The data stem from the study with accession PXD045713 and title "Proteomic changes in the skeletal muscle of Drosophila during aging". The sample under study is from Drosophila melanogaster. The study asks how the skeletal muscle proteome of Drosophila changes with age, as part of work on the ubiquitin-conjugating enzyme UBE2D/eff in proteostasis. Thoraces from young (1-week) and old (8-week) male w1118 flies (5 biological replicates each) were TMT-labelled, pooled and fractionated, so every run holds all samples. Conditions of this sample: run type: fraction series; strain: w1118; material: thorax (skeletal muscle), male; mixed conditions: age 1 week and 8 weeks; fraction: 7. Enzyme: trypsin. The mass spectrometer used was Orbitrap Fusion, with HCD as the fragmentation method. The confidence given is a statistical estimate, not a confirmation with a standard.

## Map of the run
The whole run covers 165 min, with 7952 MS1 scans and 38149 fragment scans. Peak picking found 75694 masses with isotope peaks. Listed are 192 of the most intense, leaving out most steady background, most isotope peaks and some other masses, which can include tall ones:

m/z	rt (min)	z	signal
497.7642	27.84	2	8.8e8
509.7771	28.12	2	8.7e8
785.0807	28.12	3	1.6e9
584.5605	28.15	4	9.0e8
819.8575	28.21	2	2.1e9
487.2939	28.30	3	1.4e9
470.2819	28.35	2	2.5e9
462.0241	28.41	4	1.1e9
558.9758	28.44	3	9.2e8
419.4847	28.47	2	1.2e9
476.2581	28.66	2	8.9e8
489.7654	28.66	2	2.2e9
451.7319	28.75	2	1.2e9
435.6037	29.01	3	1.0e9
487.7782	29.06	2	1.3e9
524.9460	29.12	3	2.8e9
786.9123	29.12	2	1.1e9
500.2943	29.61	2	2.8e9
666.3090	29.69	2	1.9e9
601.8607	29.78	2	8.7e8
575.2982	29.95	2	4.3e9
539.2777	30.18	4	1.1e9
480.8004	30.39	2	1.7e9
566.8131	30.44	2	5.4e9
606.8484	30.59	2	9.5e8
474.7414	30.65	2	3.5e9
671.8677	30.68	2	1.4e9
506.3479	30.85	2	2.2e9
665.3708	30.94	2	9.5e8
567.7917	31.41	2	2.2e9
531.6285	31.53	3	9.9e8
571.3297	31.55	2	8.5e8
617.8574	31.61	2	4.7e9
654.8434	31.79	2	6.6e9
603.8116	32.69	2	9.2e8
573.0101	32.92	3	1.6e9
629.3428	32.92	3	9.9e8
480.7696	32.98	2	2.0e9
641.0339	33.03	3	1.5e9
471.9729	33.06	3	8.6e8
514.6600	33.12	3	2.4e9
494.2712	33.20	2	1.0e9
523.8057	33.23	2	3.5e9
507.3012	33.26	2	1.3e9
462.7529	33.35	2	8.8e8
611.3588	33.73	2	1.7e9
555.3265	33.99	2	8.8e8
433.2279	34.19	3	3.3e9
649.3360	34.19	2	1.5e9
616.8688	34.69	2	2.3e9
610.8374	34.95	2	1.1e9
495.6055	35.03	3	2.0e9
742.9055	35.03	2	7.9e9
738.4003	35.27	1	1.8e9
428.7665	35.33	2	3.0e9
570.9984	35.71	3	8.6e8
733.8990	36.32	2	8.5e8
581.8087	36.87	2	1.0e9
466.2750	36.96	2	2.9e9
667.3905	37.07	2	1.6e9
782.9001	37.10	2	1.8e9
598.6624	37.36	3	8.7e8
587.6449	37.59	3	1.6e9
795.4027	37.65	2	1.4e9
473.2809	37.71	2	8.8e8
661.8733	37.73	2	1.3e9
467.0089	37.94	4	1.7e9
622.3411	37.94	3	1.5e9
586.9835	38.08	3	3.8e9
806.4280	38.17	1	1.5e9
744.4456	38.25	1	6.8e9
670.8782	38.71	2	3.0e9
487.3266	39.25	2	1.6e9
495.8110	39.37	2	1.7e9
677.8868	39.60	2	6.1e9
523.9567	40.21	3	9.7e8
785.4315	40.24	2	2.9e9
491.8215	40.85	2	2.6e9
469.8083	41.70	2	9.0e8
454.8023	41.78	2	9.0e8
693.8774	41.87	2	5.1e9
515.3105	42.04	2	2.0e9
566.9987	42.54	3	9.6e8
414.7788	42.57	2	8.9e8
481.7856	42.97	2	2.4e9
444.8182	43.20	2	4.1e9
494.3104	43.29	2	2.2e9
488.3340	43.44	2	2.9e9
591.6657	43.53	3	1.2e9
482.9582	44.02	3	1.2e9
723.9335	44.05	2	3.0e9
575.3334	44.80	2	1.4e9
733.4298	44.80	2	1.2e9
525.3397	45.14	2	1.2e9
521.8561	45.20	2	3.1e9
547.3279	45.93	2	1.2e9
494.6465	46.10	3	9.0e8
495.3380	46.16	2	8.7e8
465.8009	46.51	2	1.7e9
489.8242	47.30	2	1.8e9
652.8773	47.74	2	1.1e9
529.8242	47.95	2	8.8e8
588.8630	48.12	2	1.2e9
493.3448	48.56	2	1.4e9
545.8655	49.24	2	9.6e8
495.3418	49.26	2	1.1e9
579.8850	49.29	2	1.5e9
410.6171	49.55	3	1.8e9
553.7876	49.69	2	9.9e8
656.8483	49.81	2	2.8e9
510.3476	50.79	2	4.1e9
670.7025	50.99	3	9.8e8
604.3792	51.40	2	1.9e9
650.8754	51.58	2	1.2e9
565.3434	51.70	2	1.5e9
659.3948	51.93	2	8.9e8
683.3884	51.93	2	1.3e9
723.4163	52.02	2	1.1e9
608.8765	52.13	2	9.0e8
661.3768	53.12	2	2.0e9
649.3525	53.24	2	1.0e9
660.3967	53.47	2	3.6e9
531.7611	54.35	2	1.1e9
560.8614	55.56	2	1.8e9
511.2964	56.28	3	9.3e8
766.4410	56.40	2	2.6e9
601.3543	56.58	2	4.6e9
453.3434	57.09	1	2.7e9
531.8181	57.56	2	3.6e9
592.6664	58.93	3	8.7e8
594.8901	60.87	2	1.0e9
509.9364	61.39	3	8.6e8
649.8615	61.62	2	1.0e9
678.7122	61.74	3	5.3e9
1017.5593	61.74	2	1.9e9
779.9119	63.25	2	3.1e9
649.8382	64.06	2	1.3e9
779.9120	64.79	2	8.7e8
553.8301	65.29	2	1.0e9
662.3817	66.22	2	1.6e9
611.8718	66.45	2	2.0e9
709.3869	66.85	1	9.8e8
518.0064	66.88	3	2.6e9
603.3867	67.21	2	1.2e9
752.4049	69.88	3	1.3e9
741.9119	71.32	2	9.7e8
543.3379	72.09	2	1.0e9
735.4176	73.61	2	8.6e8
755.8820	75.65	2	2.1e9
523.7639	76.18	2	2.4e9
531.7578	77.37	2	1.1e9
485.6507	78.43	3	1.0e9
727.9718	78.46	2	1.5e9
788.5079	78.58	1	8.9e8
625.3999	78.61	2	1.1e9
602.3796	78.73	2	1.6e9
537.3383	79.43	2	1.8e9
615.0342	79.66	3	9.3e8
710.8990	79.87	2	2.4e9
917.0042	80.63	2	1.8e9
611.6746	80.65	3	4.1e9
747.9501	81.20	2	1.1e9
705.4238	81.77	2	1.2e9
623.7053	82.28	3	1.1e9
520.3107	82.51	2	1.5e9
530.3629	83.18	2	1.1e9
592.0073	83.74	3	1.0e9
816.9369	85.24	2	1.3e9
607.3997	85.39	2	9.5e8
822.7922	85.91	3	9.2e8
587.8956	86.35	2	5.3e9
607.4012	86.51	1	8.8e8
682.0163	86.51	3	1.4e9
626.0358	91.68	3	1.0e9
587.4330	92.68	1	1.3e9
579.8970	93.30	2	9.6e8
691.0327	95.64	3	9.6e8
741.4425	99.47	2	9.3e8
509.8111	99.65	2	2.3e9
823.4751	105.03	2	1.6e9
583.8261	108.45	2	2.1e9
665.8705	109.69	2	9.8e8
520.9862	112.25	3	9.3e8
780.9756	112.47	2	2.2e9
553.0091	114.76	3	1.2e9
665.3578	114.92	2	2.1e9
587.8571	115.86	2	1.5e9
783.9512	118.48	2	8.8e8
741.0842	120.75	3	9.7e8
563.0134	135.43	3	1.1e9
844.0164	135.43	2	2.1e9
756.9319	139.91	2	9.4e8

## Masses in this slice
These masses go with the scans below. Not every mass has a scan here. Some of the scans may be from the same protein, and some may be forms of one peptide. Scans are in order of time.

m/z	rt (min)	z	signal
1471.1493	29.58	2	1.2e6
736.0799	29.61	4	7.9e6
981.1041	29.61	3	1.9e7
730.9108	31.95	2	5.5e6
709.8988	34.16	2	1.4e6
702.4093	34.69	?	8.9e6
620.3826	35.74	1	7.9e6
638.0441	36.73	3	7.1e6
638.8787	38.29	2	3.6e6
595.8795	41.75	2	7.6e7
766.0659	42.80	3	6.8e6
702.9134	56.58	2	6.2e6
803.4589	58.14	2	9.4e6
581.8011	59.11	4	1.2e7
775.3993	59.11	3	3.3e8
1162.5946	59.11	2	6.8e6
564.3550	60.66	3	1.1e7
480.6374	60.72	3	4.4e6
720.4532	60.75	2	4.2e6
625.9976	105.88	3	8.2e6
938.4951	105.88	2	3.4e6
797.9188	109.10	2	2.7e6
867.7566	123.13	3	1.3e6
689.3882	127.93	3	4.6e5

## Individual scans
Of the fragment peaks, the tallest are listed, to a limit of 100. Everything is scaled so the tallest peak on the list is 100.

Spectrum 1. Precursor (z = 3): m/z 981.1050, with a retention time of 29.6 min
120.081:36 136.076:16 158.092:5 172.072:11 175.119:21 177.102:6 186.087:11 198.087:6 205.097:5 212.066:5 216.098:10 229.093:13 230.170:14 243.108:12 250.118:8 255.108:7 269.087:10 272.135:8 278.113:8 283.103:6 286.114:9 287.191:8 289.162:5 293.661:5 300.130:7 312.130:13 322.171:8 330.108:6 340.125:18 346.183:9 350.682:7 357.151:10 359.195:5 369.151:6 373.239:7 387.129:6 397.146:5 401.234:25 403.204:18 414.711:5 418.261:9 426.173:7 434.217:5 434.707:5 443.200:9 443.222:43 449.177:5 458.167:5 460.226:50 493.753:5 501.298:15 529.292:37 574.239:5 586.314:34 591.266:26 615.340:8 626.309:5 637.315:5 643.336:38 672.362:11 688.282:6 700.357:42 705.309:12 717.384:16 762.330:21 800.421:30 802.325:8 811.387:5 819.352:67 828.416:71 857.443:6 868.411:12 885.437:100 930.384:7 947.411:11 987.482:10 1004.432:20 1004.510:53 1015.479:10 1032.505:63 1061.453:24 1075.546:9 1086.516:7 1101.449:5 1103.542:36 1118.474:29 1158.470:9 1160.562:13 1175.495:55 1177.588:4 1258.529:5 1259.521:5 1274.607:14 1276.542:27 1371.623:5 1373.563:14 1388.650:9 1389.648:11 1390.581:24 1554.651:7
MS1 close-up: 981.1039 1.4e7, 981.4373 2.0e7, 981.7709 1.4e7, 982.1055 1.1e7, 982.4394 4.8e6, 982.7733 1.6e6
Peptide call: [TMT6plex]-GNQGGGQGFAGNNYNTGGGGQGGNMGGGNR
Reliability: secure
Source protein: Heterogeneous nuclear ribonucleoprotein 87F (Hrb87F, P48810)
Peak assignments: 120.081 -> imm. F; 136.076 -> imm. Y; 158.092 -> y1-NH3+; 172.072 -> GN internal; 175.119 -> y1+; 177.102 -> GF-CO internal; 186.087 -> QG internal; 198.087 -> NT-H2O internal; 205.097 -> GF internal; 216.098 -> NT internal; 229.093 -> NN internal; 230.170 -> intact tag; 243.108 -> NQ internal; 250.118 -> NY-CO internal; 272.135 -> y2-NH3+; 278.113 -> NY internal; 286.114 -> GNN internal; 287.191 -> b1+; 289.162 -> y2+; 300.130 -> NQG internal; 346.183 -> y3+; 357.151 -> NQGG internal; 373.239 -> a2+; 401.234 -> b2+; 403.204 -> y4+; 443.200 -> y5-NH3+; 449.177 -> GNNY internal; 460.226 -> y5+; 501.298 -> a3+; 529.292 -> b3+; 574.239 -> y6-NH3+; 586.314 -> b4+; 591.266 -> y6+; 615.340 -> a5+; 626.309 -> b5-NH3+; 643.336 -> b5+; 672.362 -> a6+; 688.282 -> y7-NH3+; 700.357 -> b6+; 705.309 -> y7+; 762.330 -> y8+; 800.421 -> a7+; 802.325 -> y9-NH3+; 811.387 -> b7-NH3+; 819.352 -> y9+; 828.416 -> b7+; 857.443 -> a8+; 868.411 -> b8-NH3+; 885.437 -> b8+; 930.384 -> y10-NH3+; 947.411 -> y10+; 1004.432 -> y11+; 1004.510 -> a9+; 1015.479 -> b9-NH3+; 1032.505 -> b9+; 1061.453 -> y12+; 1075.546 -> a10+; 1086.516 -> b10-NH3+; 1101.449 -> y13-NH3+; 1103.542 -> b10+; 1118.474 -> y13+; 1158.470 -> y14-NH3+; 1160.562 -> b11+; 1175.495 -> y14+; 1258.529 -> y15-H2O+; 1259.521 -> y15-NH3+; 1274.607 -> b12+; 1276.542 -> y15+; 1371.623 -> b13-NH3+; 1373.563 -> y16-NH3+; 1388.650 -> b13+; 1389.648 -> b13+ iso1; 1390.581 -> y16+

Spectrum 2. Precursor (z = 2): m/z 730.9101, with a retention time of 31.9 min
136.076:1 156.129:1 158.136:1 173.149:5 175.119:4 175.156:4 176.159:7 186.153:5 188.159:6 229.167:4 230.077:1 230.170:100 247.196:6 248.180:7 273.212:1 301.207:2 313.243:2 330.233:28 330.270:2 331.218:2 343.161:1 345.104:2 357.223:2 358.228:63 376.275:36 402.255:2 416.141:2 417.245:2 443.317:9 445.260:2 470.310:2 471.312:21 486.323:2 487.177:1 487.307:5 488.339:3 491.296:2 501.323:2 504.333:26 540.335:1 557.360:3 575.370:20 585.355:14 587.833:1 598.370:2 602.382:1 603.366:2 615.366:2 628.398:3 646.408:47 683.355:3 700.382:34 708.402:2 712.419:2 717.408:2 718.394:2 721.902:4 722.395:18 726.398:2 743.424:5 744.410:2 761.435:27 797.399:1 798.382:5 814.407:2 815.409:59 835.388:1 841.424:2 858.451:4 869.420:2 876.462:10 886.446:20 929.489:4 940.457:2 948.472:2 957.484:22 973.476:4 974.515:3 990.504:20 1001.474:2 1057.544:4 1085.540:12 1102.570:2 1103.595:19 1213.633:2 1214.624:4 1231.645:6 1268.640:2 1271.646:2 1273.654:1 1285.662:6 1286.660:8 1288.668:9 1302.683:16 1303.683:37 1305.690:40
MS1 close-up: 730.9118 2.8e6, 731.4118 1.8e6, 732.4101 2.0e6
Peptide call: [TMT6plex]-QLNDDAAQK[TMT6plex]
Reliability: secure
Source protein: Piezo-type mechanosensitive ion channel component (Piezo, M9MSG8)
Peak assignments: 230.077 -> ND internal; 230.170 -> intact tag; 330.233 -> a1+; 343.161 -> LND internal; 345.104 -> NDD internal; 358.228 -> b1+; 376.275 -> y1+; 416.141 -> NDDA internal; 443.317 -> a2+; 471.312 -> b2+; 486.323 -> y2-H2O+; 487.307 -> y2-NH3+; 504.333 -> y2+; 557.360 -> a3+; 575.370 -> y3+; 585.355 -> b3+; 628.398 -> y4-H2O+; 646.408 -> y4+; 683.355 -> b4-NH3+; 700.382 -> b4+; 721.902 -> precursor-H2O++; 722.395 -> precursor-NH3++; 743.424 -> y5-H2O+; 744.410 -> y5-NH3+; 761.435 -> y5+; 797.399 -> b5-H2O+; 798.382 -> b5-NH3+; 815.409 -> b5+; 858.451 -> y6-H2O+; 869.420 -> b6-NH3+; 876.462 -> y6+; 886.446 -> b6+; 929.489 -> a7+; 940.457 -> b7-NH3+; 957.484 -> b7+; 973.476 -> y7-NH3+; 990.504 -> y7+; 1057.544 -> a8+; 1085.540 -> b8+; 1103.595 -> y8+

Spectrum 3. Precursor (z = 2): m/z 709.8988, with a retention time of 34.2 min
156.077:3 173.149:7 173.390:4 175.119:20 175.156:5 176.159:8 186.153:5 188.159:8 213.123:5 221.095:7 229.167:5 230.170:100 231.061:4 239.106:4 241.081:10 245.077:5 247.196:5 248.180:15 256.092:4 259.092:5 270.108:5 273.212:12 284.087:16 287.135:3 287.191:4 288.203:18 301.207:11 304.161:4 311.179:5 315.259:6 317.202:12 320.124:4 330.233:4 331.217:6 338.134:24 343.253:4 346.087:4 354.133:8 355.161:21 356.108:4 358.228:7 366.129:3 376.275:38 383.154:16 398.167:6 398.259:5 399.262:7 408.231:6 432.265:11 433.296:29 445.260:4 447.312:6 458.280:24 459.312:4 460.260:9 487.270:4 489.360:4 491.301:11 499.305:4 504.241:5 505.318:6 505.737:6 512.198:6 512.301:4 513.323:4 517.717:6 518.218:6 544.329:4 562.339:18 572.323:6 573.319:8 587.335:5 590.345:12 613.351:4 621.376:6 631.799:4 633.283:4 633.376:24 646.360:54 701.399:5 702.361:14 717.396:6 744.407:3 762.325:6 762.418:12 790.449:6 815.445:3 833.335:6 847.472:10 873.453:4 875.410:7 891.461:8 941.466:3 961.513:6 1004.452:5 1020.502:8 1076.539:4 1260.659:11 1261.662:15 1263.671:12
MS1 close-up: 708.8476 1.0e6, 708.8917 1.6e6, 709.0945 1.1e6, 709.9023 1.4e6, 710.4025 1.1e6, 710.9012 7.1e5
Peptide call: [TMT6plex]-IDNPESSAK[TMT6plex]
Reliability: probable
Source protein: Heterochromatin protein 1 (Su(var)205, P05205)
Peak assignments: 230.170 -> intact tag; 315.259 -> a1+; 343.253 -> b1+; 376.275 -> y1+; 447.312 -> y2+; 458.280 -> b2+; 544.329 -> a3+; 572.323 -> b3+; 621.376 -> y4+; 847.472 -> y6+; 961.513 -> y7+; 1076.539 -> y8+

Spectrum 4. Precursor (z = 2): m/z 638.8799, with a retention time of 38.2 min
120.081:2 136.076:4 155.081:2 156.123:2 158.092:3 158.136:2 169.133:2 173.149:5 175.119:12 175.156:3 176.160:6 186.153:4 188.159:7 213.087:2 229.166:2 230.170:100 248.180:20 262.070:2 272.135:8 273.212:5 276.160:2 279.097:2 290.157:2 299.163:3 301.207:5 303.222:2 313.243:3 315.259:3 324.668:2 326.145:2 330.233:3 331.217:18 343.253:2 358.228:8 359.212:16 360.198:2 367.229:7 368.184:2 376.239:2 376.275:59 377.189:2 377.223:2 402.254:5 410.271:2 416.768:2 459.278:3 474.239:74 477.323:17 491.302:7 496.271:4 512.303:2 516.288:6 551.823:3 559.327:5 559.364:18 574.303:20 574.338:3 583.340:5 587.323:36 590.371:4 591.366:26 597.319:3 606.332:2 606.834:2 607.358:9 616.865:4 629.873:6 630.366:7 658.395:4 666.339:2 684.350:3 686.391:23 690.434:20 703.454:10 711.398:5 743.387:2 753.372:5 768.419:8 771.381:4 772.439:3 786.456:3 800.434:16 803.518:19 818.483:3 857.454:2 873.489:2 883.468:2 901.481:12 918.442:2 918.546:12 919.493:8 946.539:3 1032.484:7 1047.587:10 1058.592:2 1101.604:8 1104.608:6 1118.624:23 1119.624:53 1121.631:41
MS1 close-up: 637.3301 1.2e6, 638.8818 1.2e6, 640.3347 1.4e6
Peptide call: [TMT6plex]-EDIVNTK[TMT6plex]
Reliability: secure
Source protein: LP19554p (Dmel\CG9864, Q494G1)
Peak assignments: 230.170 -> intact tag; 331.217 -> a1+; 359.212 -> b1+; 376.275 -> y1+; 474.239 -> b2+; 477.323 -> y2+; 559.327 -> a3+; 574.338 -> y3-NH3+; 587.323 -> b3+; 591.366 -> y3+; 629.873 -> precursor-H2O++; 630.366 -> precursor-NH3++; 658.395 -> a4+; 686.391 -> b4+; 690.434 -> y4+; 772.439 -> a5+; 800.434 -> b5+; 803.518 -> y5+; 873.489 -> a6+; 883.468 -> b6-H2O+; 901.481 -> b6+; 918.546 -> y6+

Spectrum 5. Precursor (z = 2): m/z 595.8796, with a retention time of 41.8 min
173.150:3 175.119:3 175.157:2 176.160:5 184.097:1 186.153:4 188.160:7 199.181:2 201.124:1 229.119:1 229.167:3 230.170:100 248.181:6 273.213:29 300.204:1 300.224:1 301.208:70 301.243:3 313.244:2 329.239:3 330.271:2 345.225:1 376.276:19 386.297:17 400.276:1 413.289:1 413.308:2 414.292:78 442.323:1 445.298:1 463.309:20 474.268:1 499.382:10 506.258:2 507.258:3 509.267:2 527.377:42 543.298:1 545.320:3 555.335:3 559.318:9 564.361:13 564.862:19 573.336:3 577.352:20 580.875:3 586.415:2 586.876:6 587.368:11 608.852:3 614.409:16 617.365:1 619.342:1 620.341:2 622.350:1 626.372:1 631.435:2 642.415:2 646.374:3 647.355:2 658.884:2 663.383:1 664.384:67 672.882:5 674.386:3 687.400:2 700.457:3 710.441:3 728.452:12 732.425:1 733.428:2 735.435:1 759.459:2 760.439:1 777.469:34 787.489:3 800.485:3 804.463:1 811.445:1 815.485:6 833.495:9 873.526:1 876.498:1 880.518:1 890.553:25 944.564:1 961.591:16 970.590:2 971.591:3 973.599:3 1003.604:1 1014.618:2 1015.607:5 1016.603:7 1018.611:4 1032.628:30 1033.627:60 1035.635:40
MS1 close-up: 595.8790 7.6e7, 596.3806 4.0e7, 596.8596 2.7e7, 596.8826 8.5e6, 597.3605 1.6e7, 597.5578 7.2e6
Peptide call: [TMT6plex]-ALISNSK[TMT6plex]
Reliability: probable
Source protein: Uncharacterized protein, isoform G (Dmel\CG12065, A0A6H2EDG9)
Peak assignments: 201.124 -> IS internal; 230.170 -> intact tag; 273.213 -> a1+; 301.208 -> b1+; 376.276 -> y1+; 386.297 -> a2+; 414.292 -> b2+; 445.298 -> y2-H2O+; 463.309 -> y2+; 499.382 -> a3+; 527.377 -> b3+; 577.352 -> y3+; 586.415 -> a4+; 586.876 -> precursor-H2O++; 587.368 -> precursor-NH3++; 614.409 -> b4+; 646.374 -> y4-H2O+; 647.355 -> y4-NH3+; 664.384 -> y4+; 700.457 -> a5+; 710.441 -> b5-H2O+; 728.452 -> b5+; 759.459 -> y5-H2O+; 760.439 -> y5-NH3+; 777.469 -> y5+; 787.489 -> a6+; 815.485 -> b6+; 873.526 -> y6-NH3+; 890.553 -> y6+

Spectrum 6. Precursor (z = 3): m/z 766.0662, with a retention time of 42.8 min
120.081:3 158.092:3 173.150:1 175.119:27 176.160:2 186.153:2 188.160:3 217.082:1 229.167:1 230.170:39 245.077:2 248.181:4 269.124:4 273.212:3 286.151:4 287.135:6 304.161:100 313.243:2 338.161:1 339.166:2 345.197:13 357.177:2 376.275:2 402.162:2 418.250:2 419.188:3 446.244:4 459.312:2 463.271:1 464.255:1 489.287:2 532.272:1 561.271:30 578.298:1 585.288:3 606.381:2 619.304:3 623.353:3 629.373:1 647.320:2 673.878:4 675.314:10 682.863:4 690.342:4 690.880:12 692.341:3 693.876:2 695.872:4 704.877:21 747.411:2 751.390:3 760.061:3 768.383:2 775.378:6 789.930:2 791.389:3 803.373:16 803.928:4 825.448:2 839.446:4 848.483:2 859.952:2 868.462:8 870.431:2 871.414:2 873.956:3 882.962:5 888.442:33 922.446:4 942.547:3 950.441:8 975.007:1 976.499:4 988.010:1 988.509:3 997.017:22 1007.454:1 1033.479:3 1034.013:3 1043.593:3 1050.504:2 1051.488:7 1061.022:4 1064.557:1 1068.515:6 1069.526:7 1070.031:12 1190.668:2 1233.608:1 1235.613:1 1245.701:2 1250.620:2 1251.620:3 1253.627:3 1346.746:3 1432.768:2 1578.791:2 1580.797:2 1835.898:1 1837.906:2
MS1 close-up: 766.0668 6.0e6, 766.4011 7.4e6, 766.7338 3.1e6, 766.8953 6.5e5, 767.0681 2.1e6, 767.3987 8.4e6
Peptide call: [TMT6plex]-DTDNQFTK[TMT6plex]PTASIDER
Reliability: secure
Source protein: Piezo-type mechanosensitive ion channel component (Piezo, M9MSG8)
Peak assignments: 120.081 -> imm. F; 158.092 -> y1-NH3+; 175.119 -> y1+; 217.082 -> TD internal; 230.170 -> intact tag; 245.077 -> DE internal; 286.151 -> y2-H2O+; 287.135 -> y2-NH3+; 304.161 -> y2+; 345.197 -> b1+; 357.177 -> PTAS internal; 402.162 -> y3-NH3+; 418.250 -> a2+; 419.188 -> y3+; 446.244 -> b2+; 459.312 -> TK[TMT6plex] internal; 532.272 -> y4+; 561.271 -> b3+; 585.288 -> PTASID internal; 606.381 -> FTK[TMT6plex] internal; 619.304 -> y5+; 623.353 -> y9++; 647.320 -> a4+; 673.878 -> y10++; 675.314 -> b4+; 690.342 -> y6+; 695.872 -> b8-H2O++; 704.877 -> b8++; 747.411 -> y11++; 760.061 -> precursor-H2O+++; 775.378 -> a5+; 791.389 -> y7+; 803.373 -> b5+; 803.928 -> b10++; 839.446 -> b11++; 859.952 -> y13-NH3++; 868.462 -> y13++; 870.431 -> y8-H2O+; 871.414 -> y8-NH3+; 873.956 -> b12-H2O++; 882.962 -> b12++; 888.442 -> y8+; 922.446 -> a6+; 950.441 -> b6+; 976.499 -> y15++; 988.010 -> b14-H2O++; 988.509 -> b14-NH3++; 997.017 -> b14++; 1033.479 -> b7-H2O+; 1051.488 -> b7+; 1245.701 -> y9+; 1346.746 -> y10+

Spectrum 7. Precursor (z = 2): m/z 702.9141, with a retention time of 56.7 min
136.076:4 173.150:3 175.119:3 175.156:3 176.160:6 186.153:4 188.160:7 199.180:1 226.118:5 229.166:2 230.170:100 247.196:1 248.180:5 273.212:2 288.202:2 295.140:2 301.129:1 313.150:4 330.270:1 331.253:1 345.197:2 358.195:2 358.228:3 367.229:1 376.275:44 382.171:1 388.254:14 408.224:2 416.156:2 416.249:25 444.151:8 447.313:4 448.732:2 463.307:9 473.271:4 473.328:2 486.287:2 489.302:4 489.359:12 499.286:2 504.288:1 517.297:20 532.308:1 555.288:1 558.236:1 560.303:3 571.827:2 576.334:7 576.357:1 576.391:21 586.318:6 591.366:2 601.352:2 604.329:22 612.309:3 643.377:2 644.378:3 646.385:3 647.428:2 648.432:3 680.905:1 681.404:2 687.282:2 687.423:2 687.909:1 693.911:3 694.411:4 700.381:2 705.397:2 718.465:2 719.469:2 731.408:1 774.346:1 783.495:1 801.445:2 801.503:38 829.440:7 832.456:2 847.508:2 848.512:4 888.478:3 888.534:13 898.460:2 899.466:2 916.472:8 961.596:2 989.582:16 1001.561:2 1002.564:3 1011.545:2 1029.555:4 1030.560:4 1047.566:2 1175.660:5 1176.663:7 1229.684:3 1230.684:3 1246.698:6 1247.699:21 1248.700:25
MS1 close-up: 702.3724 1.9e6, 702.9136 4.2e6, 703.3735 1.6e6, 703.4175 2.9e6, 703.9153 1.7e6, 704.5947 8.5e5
Peptide call: [TMT6plex]-WTSPQSIK[TMT6plex]
Reliability: secure
Source protein: Multifunctional fusion protein (P5CDh1, Q8T3P0)
Peak assignments: 226.118 -> PQ internal; 230.170 -> intact tag; 295.140 -> SPQ-H2O internal; 313.150 -> SPQ internal; 376.275 -> y1+; 388.254 -> a1+; 416.249 -> b1+; 486.287 -> y7-H2O++; 489.302 -> a2+; 489.359 -> y2+; 499.286 -> b2-H2O+; 517.297 -> b2+; 576.334 -> a3+; 576.391 -> y3+; 586.318 -> b3-H2O+; 604.329 -> b3+; 687.423 -> y4-NH3+; 693.911 -> precursor-H2O++; 783.495 -> y5-H2O+; 801.445 -> a5+; 801.503 -> y5+; 829.440 -> b5+; 888.478 -> a6+; 888.534 -> y6+; 898.460 -> b6-H2O+; 899.466 -> b6-H2O+ iso1; 916.472 -> b6+; 989.582 -> y7+; 1001.561 -> a7+; 1011.545 -> b7-H2O+; 1029.555 -> b7+; 1030.560 -> b7+ iso1

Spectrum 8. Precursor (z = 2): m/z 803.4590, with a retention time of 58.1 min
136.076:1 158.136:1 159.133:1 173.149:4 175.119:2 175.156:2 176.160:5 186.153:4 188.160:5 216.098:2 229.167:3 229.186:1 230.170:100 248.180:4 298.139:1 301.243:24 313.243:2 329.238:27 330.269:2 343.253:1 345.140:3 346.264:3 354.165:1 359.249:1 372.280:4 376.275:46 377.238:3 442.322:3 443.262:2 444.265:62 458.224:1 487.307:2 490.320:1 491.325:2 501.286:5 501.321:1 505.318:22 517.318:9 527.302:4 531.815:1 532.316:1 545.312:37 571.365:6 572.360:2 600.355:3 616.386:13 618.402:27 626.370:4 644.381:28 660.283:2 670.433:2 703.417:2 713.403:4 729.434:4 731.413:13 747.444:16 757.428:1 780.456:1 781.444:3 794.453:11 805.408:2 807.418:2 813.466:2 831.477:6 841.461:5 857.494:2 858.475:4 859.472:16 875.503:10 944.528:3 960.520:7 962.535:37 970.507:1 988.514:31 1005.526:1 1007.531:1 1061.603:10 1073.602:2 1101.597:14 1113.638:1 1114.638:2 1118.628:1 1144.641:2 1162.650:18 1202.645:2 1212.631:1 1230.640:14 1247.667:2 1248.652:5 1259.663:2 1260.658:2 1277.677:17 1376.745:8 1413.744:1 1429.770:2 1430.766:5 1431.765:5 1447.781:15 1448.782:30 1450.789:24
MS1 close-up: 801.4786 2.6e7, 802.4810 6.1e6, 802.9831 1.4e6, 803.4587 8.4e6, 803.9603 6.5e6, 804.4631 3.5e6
Peptide call: [TMT6plex]-VDTVSQELEK[TMT6plex]
Reliability: secure
Source protein: Exocyst complex component 3 (Sec6, Q9V8K2)
Peak assignments: 216.098 -> SQ internal; 230.170 -> intact tag; 301.243 -> a1+; 329.238 -> b1+; 345.140 -> SQE internal; 359.249 -> y1-NH3+; 376.275 -> y1+; 444.265 -> b2+; 458.224 -> SQEL internal; 487.307 -> y2-H2O+; 505.318 -> y2+; 517.318 -> a3+; 527.302 -> b3-H2O+; 545.312 -> b3+; 616.386 -> a4+; 618.402 -> y3+; 626.370 -> b4-H2O+; 644.381 -> b4+; 703.417 -> a5+; 713.403 -> b5-H2O+; 729.434 -> y4-H2O+; 731.413 -> b5+; 747.444 -> y4+; 794.453 -> precursor-H2O++; 831.477 -> a6+; 841.461 -> b6-H2O+; 857.494 -> y5-H2O+; 858.475 -> y5-NH3+; 859.472 -> b6+; 875.503 -> y5+; 944.528 -> y6-H2O+; 960.520 -> a7+; 962.535 -> y6+; 970.507 -> b7-H2O+; 988.514 -> b7+; 1061.603 -> y7+; 1073.602 -> a8+; 1101.597 -> b8+; 1144.641 -> y8-H2O+; 1162.650 -> y8+; 1202.645 -> a9+; 1212.631 -> b9-H2O+; 1230.640 -> b9+; 1259.663 -> y9-H2O+; 1260.658 -> y9-NH3+; 1277.677 -> y9+

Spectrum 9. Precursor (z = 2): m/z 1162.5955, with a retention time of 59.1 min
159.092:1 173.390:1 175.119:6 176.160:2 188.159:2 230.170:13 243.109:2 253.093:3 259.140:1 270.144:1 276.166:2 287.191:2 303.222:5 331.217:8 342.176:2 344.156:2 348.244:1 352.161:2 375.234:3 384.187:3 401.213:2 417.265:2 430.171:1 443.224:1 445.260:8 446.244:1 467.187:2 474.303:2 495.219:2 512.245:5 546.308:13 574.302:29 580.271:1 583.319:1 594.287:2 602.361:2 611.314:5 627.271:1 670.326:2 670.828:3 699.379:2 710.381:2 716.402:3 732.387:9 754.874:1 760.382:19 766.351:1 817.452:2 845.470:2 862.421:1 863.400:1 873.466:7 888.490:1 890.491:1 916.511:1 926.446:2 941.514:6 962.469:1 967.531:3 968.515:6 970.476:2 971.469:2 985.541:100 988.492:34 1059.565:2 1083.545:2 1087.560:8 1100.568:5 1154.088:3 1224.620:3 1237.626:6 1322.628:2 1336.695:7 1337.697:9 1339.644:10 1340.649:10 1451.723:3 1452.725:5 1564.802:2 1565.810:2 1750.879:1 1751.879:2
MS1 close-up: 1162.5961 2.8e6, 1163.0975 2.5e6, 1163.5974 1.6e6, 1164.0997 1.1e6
Peptide call: [TMT6plex]-TNEWIDVHDPATNQVVTR
Reliability: secure
Source protein: Probable methylmalonate-semialdehyde/malonate-semialdehyde dehydrogenase [acylating], mitochondrial (CG17896, Q7KW39)
Peak assignments: 159.092 -> imm. W; 175.119 -> y1+; 230.170 -> intact tag; 243.109 -> NQ internal; 253.093 -> HD internal; 259.140 -> y2-NH3+; 270.144 -> PAT internal; 276.166 -> y2+; 303.222 -> a1+; 331.217 -> b1+; 342.176 -> NQV internal; 344.156 -> TNQ internal; 352.161 -> DVH internal; 375.234 -> y3+; 384.187 -> PATN internal; 417.265 -> a2+; 430.171 -> NEW internal; 443.224 -> TNQV internal; 445.260 -> b2+; 467.187 -> DVHD internal; 474.303 -> y4+; 512.245 -> PATNQ internal; 546.308 -> a3+; 574.302 -> b3+; 602.361 -> y5+; 611.314 -> PATNQV internal; 670.326 -> b9++; 670.828 -> b9++ iso1; 699.379 -> y6-NH3+; 716.402 -> y6+; 732.387 -> a4+; 760.382 -> b4+; 817.452 -> y7+; 845.470 -> a5+; 873.466 -> b5+; 888.490 -> y8+; 967.531 -> y9-H2O+; 968.515 -> y9-NH3+; 970.476 -> b6-H2O+; 971.469 -> b6-NH3+; 985.541 -> y9+; 988.492 -> b6+; 1059.565 -> a7+; 1083.545 -> y10-NH3+; 1087.560 -> b7+; 1100.568 -> y10+; 1154.088 -> precursor-NH3++; 1224.620 -> b8+; 1237.626 -> y11+; 1322.628 -> b9-NH3+; 1336.695 -> y12+; 1337.697 -> y12+ iso1; 1339.644 -> b9+; 1340.649 -> b9+ iso1; 1451.723 -> y13+; 1452.725 -> y13+ iso1; 1564.802 -> y14+; 1565.810 -> y14+ iso1; 1750.879 -> y15+; 1751.879 -> y15+ iso1

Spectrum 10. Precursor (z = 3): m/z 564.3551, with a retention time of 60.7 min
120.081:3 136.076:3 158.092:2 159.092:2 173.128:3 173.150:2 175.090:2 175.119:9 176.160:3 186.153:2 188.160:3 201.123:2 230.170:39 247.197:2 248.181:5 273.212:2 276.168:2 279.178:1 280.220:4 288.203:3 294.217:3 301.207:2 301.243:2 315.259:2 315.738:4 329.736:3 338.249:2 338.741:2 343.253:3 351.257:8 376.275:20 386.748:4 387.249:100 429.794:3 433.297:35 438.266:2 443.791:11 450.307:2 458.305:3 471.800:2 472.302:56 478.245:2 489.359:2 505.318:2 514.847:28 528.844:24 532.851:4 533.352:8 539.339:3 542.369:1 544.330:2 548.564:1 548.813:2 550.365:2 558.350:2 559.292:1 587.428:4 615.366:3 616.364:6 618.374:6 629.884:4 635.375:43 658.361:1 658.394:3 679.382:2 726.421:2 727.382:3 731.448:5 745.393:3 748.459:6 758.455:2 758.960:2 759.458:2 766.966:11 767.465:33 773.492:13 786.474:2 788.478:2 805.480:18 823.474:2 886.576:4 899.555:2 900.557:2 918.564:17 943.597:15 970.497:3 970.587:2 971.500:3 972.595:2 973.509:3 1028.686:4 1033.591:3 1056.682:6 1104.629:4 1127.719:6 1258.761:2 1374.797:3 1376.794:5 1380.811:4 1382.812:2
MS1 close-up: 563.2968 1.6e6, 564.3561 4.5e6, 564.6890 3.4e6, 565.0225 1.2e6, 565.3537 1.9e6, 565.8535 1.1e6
Peptide call: [TMT6plex]-K[TMT6plex]ADIGIAMGK[TMT6plex]
Reliability: secure
Source protein: P-type Ca(2+) transporter (SPoCk, M9PG15)
Peak assignments: 230.170 -> intact tag; 294.217 -> b1++; 329.736 -> b2++; 376.275 -> y1+; 387.249 -> b3++; 433.297 -> y2+; 443.791 -> b4++; 472.302 -> b5++; 528.844 -> b6++; 558.350 -> precursor-H2O+++; 587.428 -> b1+; 629.884 -> b8++; 635.375 -> y4+; 658.394 -> b9++; 748.459 -> y5+; 773.492 -> b3+; 805.480 -> y6+; 886.576 -> b4+; 918.564 -> y7+; 943.597 -> b5+; 1028.686 -> a6+; 1033.591 -> y8+; 1056.682 -> b6+; 1104.629 -> y9+; 1127.719 -> b7+; 1258.761 -> b8+

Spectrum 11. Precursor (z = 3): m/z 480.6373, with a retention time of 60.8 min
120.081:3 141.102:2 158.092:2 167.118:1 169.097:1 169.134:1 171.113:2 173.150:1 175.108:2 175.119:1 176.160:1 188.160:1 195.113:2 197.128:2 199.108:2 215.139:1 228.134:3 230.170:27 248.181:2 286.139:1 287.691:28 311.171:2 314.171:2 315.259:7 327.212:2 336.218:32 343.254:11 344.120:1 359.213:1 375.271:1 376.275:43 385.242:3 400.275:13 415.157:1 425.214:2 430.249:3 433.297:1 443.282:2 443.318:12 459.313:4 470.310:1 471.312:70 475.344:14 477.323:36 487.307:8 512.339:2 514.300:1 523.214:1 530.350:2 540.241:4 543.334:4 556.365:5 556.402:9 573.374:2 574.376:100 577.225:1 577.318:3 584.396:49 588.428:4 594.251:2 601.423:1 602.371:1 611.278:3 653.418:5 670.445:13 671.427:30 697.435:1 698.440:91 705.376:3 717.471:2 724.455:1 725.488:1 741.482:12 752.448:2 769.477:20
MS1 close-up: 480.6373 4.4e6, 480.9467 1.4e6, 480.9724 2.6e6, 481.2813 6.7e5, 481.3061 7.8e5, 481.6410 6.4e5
Peptide call: [TMT6plex]-IGALNAPPTK[TMT6plex]
Reliability: secure
Source protein: Piezo-type mechanosensitive ion channel component (Piezo, M9MSG8)
Peak assignments: 141.102 -> AP-CO internal; 167.118 -> PP-CO internal; 169.097 -> AP internal; 171.113 -> PT-CO internal; 195.113 -> PP internal; 199.108 -> PT internal; 228.134 -> LN internal; 230.170 -> intact tag; 287.691 -> y3++; 315.259 -> a1+; 327.212 -> y4-H2O++; 336.218 -> y4++; 343.254 -> b1+; 376.275 -> y1+; 400.275 -> b2+; 443.318 -> a3+; 459.313 -> y2-H2O+; 471.312 -> b3+; 477.323 -> y2+; 556.365 -> y3-H2O+; 556.402 -> a4+; 574.376 -> y3+; 584.396 -> b4+; 653.418 -> y4-H2O+; 670.445 -> a5+; 671.427 -> y4+; 698.440 -> b5+; 724.455 -> y5-H2O+; 741.482 -> a6+; 752.448 -> b6-NH3+; 769.477 -> b6+

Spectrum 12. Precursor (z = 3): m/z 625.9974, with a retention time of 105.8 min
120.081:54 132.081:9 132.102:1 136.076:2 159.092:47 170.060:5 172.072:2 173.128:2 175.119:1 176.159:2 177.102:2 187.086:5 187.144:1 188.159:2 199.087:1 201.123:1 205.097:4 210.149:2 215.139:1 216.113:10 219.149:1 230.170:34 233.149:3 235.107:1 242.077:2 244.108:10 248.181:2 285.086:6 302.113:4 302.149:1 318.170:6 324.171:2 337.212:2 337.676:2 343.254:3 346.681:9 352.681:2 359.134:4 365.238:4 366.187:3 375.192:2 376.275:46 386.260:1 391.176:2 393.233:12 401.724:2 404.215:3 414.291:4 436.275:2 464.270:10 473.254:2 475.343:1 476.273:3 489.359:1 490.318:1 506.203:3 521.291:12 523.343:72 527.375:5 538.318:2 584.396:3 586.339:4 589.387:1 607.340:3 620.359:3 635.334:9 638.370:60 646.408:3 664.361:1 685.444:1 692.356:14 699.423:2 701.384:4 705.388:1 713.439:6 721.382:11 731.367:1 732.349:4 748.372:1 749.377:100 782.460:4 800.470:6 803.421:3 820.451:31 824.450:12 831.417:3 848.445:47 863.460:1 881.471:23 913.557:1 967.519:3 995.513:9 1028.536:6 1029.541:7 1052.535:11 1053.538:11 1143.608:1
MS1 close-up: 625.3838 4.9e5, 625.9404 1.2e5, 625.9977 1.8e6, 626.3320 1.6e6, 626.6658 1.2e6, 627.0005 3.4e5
Peptide call: [TMT6plex]-YAGNGGVFGWDFK[TMT6plex]
Reliability: secure
Source protein: Dolichol-phosphate mannosyltransferase subunit 1 (Dpm1, Q9VIU7)
Peak assignments: 120.081 -> imm. F; 136.076 -> imm. Y; 159.092 -> imm. W; 172.072 -> GN internal; 177.102 -> FG-CO internal; 205.097 -> FG internal; 216.113 -> GW-CO internal; 230.170 -> intact tag; 244.108 -> GW internal; 302.113 -> WD internal; 359.134 -> GWD internal; 365.238 -> a1+; 376.275 -> y1+; 391.176 -> FGW internal; 393.233 -> b1+; 404.215 -> y4-NH3++; 436.275 -> a2+; 464.270 -> b2+; 506.203 -> FGWD internal; 521.291 -> b3+; 523.343 -> y2+; 607.340 -> a4+; 620.359 -> y3-H2O+; 635.334 -> b4+; 638.370 -> y3+; 664.361 -> a5+; 692.356 -> b5+; 721.382 -> a6+; 731.367 -> b6-H2O+; 732.349 -> b6-NH3+; 749.377 -> b6+; 820.451 -> a7+; 824.450 -> y4+; 831.417 -> b7-NH3+; 848.445 -> b7+; 863.460 -> y5-H2O+; 881.471 -> y5+; 967.519 -> a8+; 995.513 -> b8+; 1028.536 -> y6+; 1029.541 -> y6+ iso1; 1052.535 -> b9+; 1053.538 -> b9+ iso1

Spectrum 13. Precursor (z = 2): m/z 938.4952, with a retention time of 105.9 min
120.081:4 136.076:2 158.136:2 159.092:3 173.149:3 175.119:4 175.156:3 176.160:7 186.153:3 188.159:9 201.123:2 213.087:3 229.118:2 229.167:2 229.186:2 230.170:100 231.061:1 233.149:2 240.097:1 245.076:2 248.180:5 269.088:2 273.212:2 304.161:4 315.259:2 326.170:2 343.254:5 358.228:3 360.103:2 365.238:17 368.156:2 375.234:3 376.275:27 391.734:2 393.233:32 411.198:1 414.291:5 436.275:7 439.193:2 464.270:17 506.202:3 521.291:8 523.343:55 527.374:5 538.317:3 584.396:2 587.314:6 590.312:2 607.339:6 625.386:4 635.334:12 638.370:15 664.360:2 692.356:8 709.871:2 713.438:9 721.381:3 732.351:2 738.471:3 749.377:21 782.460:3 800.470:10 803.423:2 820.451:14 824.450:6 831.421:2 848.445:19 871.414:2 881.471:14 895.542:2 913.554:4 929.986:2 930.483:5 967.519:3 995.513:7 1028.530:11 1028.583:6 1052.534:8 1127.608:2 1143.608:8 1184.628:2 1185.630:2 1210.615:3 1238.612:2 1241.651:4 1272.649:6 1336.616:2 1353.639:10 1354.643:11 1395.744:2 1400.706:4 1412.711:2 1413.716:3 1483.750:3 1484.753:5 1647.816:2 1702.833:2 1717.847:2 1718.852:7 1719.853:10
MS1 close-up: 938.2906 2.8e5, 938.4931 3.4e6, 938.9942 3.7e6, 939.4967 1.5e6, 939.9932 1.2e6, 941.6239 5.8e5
The same neutral mass as scan 12, in a different charge state and at about the same time. Shared peaks include that scan's b8+, b9+, y1+, y2+, y3+, y4+, y5+ and y6+.
Peptide call: [TMT6plex]-YAGNGGVFGWDFK[TMT6plex]
Reliability: secure
Source protein: Dolichol-phosphate mannosyltransferase subunit 1 (Dpm1, Q9VIU7)
Peak assignments: 120.081 -> imm. F; 136.076 -> imm. Y; 159.092 -> imm. W; 230.170 -> intact tag; 365.238 -> a1+; 376.275 -> y1+; 393.233 -> b1+; 436.275 -> a2+; 464.270 -> b2+; 506.202 -> FGWD internal; 521.291 -> b3+; 523.343 -> y2+; 607.339 -> a4+; 635.334 -> b4+; 638.370 -> y3+; 664.360 -> a5+; 692.356 -> b5+; 721.381 -> a6+; 732.351 -> b6-NH3+; 749.377 -> b6+; 820.451 -> a7+; 824.450 -> y4+; 831.421 -> b7-NH3+; 848.445 -> b7+; 881.471 -> y5+; 929.986 -> precursor-NH3++; 930.483 -> precursor-NH3++ iso1; 967.519 -> a8+; 995.513 -> b8+; 1028.530 -> y6+; 1052.534 -> b9+; 1127.608 -> y7+; 1184.628 -> y8+; 1185.630 -> y8+ iso1; 1210.615 -> a10+; 1238.612 -> b10+; 1241.651 -> y9+; 1336.616 -> b11-NH3+; 1353.639 -> b11+; 1354.643 -> b11+ iso1; 1412.711 -> y11+; 1413.716 -> y11+ iso1; 1483.750 -> y12+; 1484.753 -> y12+ iso1

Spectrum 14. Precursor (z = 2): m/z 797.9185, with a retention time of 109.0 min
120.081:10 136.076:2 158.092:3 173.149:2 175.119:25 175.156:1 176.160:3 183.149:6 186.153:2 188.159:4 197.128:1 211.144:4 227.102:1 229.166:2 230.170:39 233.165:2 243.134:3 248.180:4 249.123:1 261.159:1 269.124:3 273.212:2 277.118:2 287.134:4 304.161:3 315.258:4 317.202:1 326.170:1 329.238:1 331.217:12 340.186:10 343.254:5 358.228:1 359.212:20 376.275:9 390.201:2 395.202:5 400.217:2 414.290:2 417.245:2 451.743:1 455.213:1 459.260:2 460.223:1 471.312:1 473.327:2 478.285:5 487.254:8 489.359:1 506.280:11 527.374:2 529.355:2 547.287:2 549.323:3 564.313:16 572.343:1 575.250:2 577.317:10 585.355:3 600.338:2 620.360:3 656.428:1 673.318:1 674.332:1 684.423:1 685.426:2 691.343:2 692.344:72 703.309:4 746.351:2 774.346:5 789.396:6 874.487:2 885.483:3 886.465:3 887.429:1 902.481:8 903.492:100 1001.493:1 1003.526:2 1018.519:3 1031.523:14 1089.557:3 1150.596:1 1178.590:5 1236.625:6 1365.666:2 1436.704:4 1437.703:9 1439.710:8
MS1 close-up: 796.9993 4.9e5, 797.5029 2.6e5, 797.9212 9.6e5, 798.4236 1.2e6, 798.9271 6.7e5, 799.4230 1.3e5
Peptide call: [TMT6plex]-EFADPIEFIER
Reliability: secure
Source protein: Jumonji, AT rich interactive domain protein 2 (Jarid2, Q9VT00)
Peak assignments: 120.081 -> imm. F; 158.092 -> y1-NH3+; 175.119 -> y1+; 183.149 -> PI-CO internal; 211.144 -> PI internal; 230.170 -> intact tag; 233.165 -> FI-CO internal; 243.134 -> IE internal; 249.123 -> EF-CO internal; 261.159 -> FI internal; 277.118 -> EF internal; 287.134 -> y2-NH3+; 304.161 -> y2+; 326.170 -> DPI internal; 331.217 -> a1+; 340.186 -> PIE internal; 359.212 -> b1+; 390.201 -> IEF internal; 400.217 -> y3-NH3+; 417.245 -> y3+; 455.213 -> DPIE internal; 478.285 -> a2+; 487.254 -> PIEF internal; 506.280 -> b2+; 547.287 -> y4-NH3+; 549.323 -> a3+; 564.313 -> y4+; 577.317 -> b3+; 600.338 -> PIEFI internal; 674.332 -> b4-H2O+; 692.344 -> b4+; 789.396 -> b5+; 874.487 -> a6+; 885.483 -> y7-H2O+; 886.465 -> y7-NH3+; 902.481 -> b6+; 903.492 -> y7+; 1001.493 -> y8-NH3+; 1003.526 -> a7+; 1018.519 -> y8+; 1031.523 -> b7+; 1089.557 -> y9+; 1150.596 -> a8+; 1178.590 -> b8+; 1236.625 -> y10+

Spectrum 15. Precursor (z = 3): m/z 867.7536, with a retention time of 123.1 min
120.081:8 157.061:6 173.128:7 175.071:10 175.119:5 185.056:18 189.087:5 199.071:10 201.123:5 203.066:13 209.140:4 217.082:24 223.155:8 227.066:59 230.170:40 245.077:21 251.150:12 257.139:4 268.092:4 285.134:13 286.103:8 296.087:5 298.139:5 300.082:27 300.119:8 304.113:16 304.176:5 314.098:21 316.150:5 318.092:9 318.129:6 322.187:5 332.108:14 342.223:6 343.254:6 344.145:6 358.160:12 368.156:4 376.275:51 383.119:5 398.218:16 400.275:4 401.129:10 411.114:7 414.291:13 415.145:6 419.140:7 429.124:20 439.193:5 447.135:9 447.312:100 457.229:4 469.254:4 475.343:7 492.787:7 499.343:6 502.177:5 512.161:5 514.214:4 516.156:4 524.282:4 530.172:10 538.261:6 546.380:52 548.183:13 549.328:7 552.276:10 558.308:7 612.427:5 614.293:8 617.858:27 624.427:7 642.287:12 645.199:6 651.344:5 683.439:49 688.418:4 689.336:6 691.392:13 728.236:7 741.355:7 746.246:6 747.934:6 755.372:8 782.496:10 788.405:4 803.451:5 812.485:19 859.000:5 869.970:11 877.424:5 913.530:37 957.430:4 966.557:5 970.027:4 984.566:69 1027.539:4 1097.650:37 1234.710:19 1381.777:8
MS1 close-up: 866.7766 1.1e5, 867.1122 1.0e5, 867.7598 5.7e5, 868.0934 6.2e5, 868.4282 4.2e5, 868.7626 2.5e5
Peptide call: [Acetyl]-SDSDTDTVDELFHLATEHVAK[TMT6plex]
Reliability: secure
Source protein: Acyl-CoA-binding domain-containing protein 6 (Acbp-Ank, Q9VRG6)
Peak assignments: 120.081 -> imm. F; 173.128 -> TV-CO internal; 175.071 -> DS-CO internal; 185.056 -> DS-H2O internal; 201.123 -> TV internal; 203.066 -> DS internal; 217.082 -> a2+; 223.155 -> HL-CO internal; 227.066 -> b2-H2O+; 230.170 -> intact tag; 245.077 -> b2+; 251.150 -> HL internal; 257.139 -> FH-CO internal; 285.134 -> FH internal; 298.139 -> DTV-H2O internal; 300.082 -> DSD-H2O internal; 300.119 -> TDT-H2O internal; 304.113 -> a3+; 314.098 -> b3-H2O+; 316.150 -> DTV internal; 318.092 -> DSD internal; 318.129 -> TDT internal; 322.187 -> HLA internal; 332.108 -> b3+; 342.223 -> y4++; 344.145 -> VDE internal; 358.160 -> DEL internal; 368.156 -> TEH internal; 376.275 -> y1+; 398.218 -> LFH internal; 419.140 -> a4+; 429.124 -> b4-H2O+; 439.193 -> ATEH internal; 447.135 -> b4+; 447.312 -> y2+; 457.229 -> VDEL internal; 469.254 -> FHLA internal; 492.787 -> y7++; 530.172 -> b5-H2O+; 546.380 -> y3+; 548.183 -> b5+; 549.328 -> y8++; 617.858 -> y9++; 645.199 -> b6-H2O+; 683.439 -> y4+; 691.392 -> y10++; 746.246 -> b7-H2O+; 747.934 -> y11++; 803.451 -> y12-H2O++; 812.485 -> y5+; 869.970 -> y13++; 913.530 -> y6+; 966.557 -> y7-H2O+; 970.027 -> y15++; 984.566 -> y7+; 1027.539 -> y16++; 1097.650 -> y8+; 1234.710 -> y9+; 1381.777 -> y10+

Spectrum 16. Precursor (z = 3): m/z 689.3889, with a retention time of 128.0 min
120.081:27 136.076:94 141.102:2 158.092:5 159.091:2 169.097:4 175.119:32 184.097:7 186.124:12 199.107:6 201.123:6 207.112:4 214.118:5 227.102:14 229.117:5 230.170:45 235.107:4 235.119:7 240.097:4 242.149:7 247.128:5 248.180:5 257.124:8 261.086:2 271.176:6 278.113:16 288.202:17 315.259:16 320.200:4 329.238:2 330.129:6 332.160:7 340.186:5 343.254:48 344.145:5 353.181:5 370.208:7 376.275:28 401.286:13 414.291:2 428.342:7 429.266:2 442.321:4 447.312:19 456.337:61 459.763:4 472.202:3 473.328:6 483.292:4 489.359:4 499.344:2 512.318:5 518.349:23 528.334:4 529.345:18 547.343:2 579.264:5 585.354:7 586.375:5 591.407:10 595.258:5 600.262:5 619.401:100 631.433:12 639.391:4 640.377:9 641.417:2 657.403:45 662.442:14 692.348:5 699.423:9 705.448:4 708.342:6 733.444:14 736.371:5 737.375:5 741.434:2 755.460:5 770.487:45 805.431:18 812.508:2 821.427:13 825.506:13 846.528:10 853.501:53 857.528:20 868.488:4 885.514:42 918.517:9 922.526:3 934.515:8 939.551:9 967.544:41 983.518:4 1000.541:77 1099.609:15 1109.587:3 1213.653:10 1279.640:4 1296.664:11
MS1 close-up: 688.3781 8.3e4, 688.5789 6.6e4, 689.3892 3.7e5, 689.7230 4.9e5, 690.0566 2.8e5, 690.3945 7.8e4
Peptide call: [TMT6plex]-LIYAYNVDDIQQLIR
Reliability: secure
Source protein: Jumonji, AT rich interactive domain protein 2 (Jarid2, Q9VT00)
Peak assignments: 136.076 -> imm. Y; 158.092 -> y1-NH3+; 175.119 -> y1+; 186.124 -> NV-CO internal; 201.123 -> DI-CO internal; 207.112 -> YA-CO internal; 214.118 -> NV internal; 229.117 -> DI internal; 230.170 -> intact tag; 235.107 -> YA internal; 242.149 -> IQ internal; 257.124 -> QQ internal; 271.176 -> y2-NH3+; 278.113 -> YN internal; 288.202 -> y2+; 315.259 -> a1+; 330.129 -> VDD internal; 343.254 -> b1+; 344.145 -> DDI internal; 370.208 -> IQQ internal; 401.286 -> y3+; 428.342 -> a2+; 456.337 -> b2+; 472.202 -> DDIQ internal; 483.292 -> IQQL internal; 512.318 -> y4-NH3+; 529.345 -> y4+; 591.407 -> a3+; 619.401 -> b3+; 640.377 -> y5-NH3+; 657.403 -> y5+; 770.487 -> y6+; 825.506 -> a5+; 853.501 -> b5+; 868.488 -> y7-NH3+; 885.514 -> y7+; 939.551 -> a6+; 967.544 -> b6+; 983.518 -> y8-NH3+; 1000.541 -> y8+; 1099.609 -> y9+; 1213.653 -> y10+; 1279.640 -> b9-NH3+; 1296.664 -> b9+

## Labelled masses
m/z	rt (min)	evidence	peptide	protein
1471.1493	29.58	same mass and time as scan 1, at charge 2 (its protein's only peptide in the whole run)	[TMT6plex]-GNQGGGQGFAGNNYNTGGGGQGGNMGGGNR	Hrb87F (rests on one peptide)
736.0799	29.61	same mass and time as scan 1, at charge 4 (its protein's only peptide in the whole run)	[TMT6plex]-GNQGGGQGFAGNNYNTGGGGQGGNMGGGNR	Hrb87F (rests on one peptide)
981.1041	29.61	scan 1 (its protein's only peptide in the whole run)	[TMT6plex]-GNQGGGQGFAGNNYNTGGGGQGGNMGGGNR	Hrb87F (rests on one peptide)
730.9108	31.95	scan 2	[TMT6plex]-QLNDDAAQK[TMT6plex]	Piezo
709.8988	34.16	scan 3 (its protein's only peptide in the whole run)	[TMT6plex]-IDNPESSAK[TMT6plex]	Su(var)205 (rests on one peptide)
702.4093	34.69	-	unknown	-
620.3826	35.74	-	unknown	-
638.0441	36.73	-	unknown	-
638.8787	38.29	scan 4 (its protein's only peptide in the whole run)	[TMT6plex]-EDIVNTK[TMT6plex]	LP19554p (Q494G1) (rests on one peptide)
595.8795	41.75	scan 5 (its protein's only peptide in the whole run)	[TMT6plex]-ALISNSK[TMT6plex]	Uncharacterized protein, isoform G (A0A6H2EDG9) (rests on one peptide)
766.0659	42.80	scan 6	[TMT6plex]-DTDNQFTK[TMT6plex]PTASIDER	Piezo
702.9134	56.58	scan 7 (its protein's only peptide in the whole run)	[TMT6plex]-WTSPQSIK[TMT6plex]	P5CDh1 (rests on one peptide)
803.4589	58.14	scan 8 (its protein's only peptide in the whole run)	[TMT6plex]-VDTVSQELEK[TMT6plex]	Sec6 (rests on one peptide)
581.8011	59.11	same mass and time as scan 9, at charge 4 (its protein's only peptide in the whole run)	[TMT6plex]-TNEWIDVHDPATNQVVTR	CG17896 (rests on one peptide)
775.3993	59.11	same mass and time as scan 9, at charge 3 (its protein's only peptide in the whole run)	[TMT6plex]-TNEWIDVHDPATNQVVTR	CG17896 (rests on one peptide)
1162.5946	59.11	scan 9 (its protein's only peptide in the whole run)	[TMT6plex]-TNEWIDVHDPATNQVVTR	CG17896 (rests on one peptide)
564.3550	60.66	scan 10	[TMT6plex]-K[TMT6plex]ADIGIAMGK[TMT6plex]	SPoCk
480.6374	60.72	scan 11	[TMT6plex]-IGALNAPPTK[TMT6plex]	Piezo
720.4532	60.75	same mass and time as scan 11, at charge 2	[TMT6plex]-IGALNAPPTK[TMT6plex]	Piezo
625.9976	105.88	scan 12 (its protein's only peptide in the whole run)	[TMT6plex]-YAGNGGVFGWDFK[TMT6plex]	Dpm1 (rests on one peptide)
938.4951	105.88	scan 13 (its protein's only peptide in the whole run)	[TMT6plex]-YAGNGGVFGWDFK[TMT6plex]	Dpm1 (rests on one peptide)
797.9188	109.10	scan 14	[TMT6plex]-EFADPIEFIER	Jarid2
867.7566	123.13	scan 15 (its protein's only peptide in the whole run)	[Acetyl]-SDSDTDTVDELFHLATEHVAK[TMT6plex]	Acbp-Ank (rests on one peptide)
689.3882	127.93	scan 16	[TMT6plex]-LIYAYNVDDIQQLIR	Jarid2

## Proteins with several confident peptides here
- Scans 2, 6 and 11: 3 peptides of Piezo-type mechanosensitive ion channel component (Piezo, M9MSG8). These scans cover residues 941-950, 1849-1864 and 1877-1885 of its 2551 residues.
- Scans 14 and 16: 2 peptides of Jumonji, AT rich interactive domain protein 2 (Jarid2, Q9VT00). These scans cover residues 1750-1760 and 2322-2336 of its 2351 residues.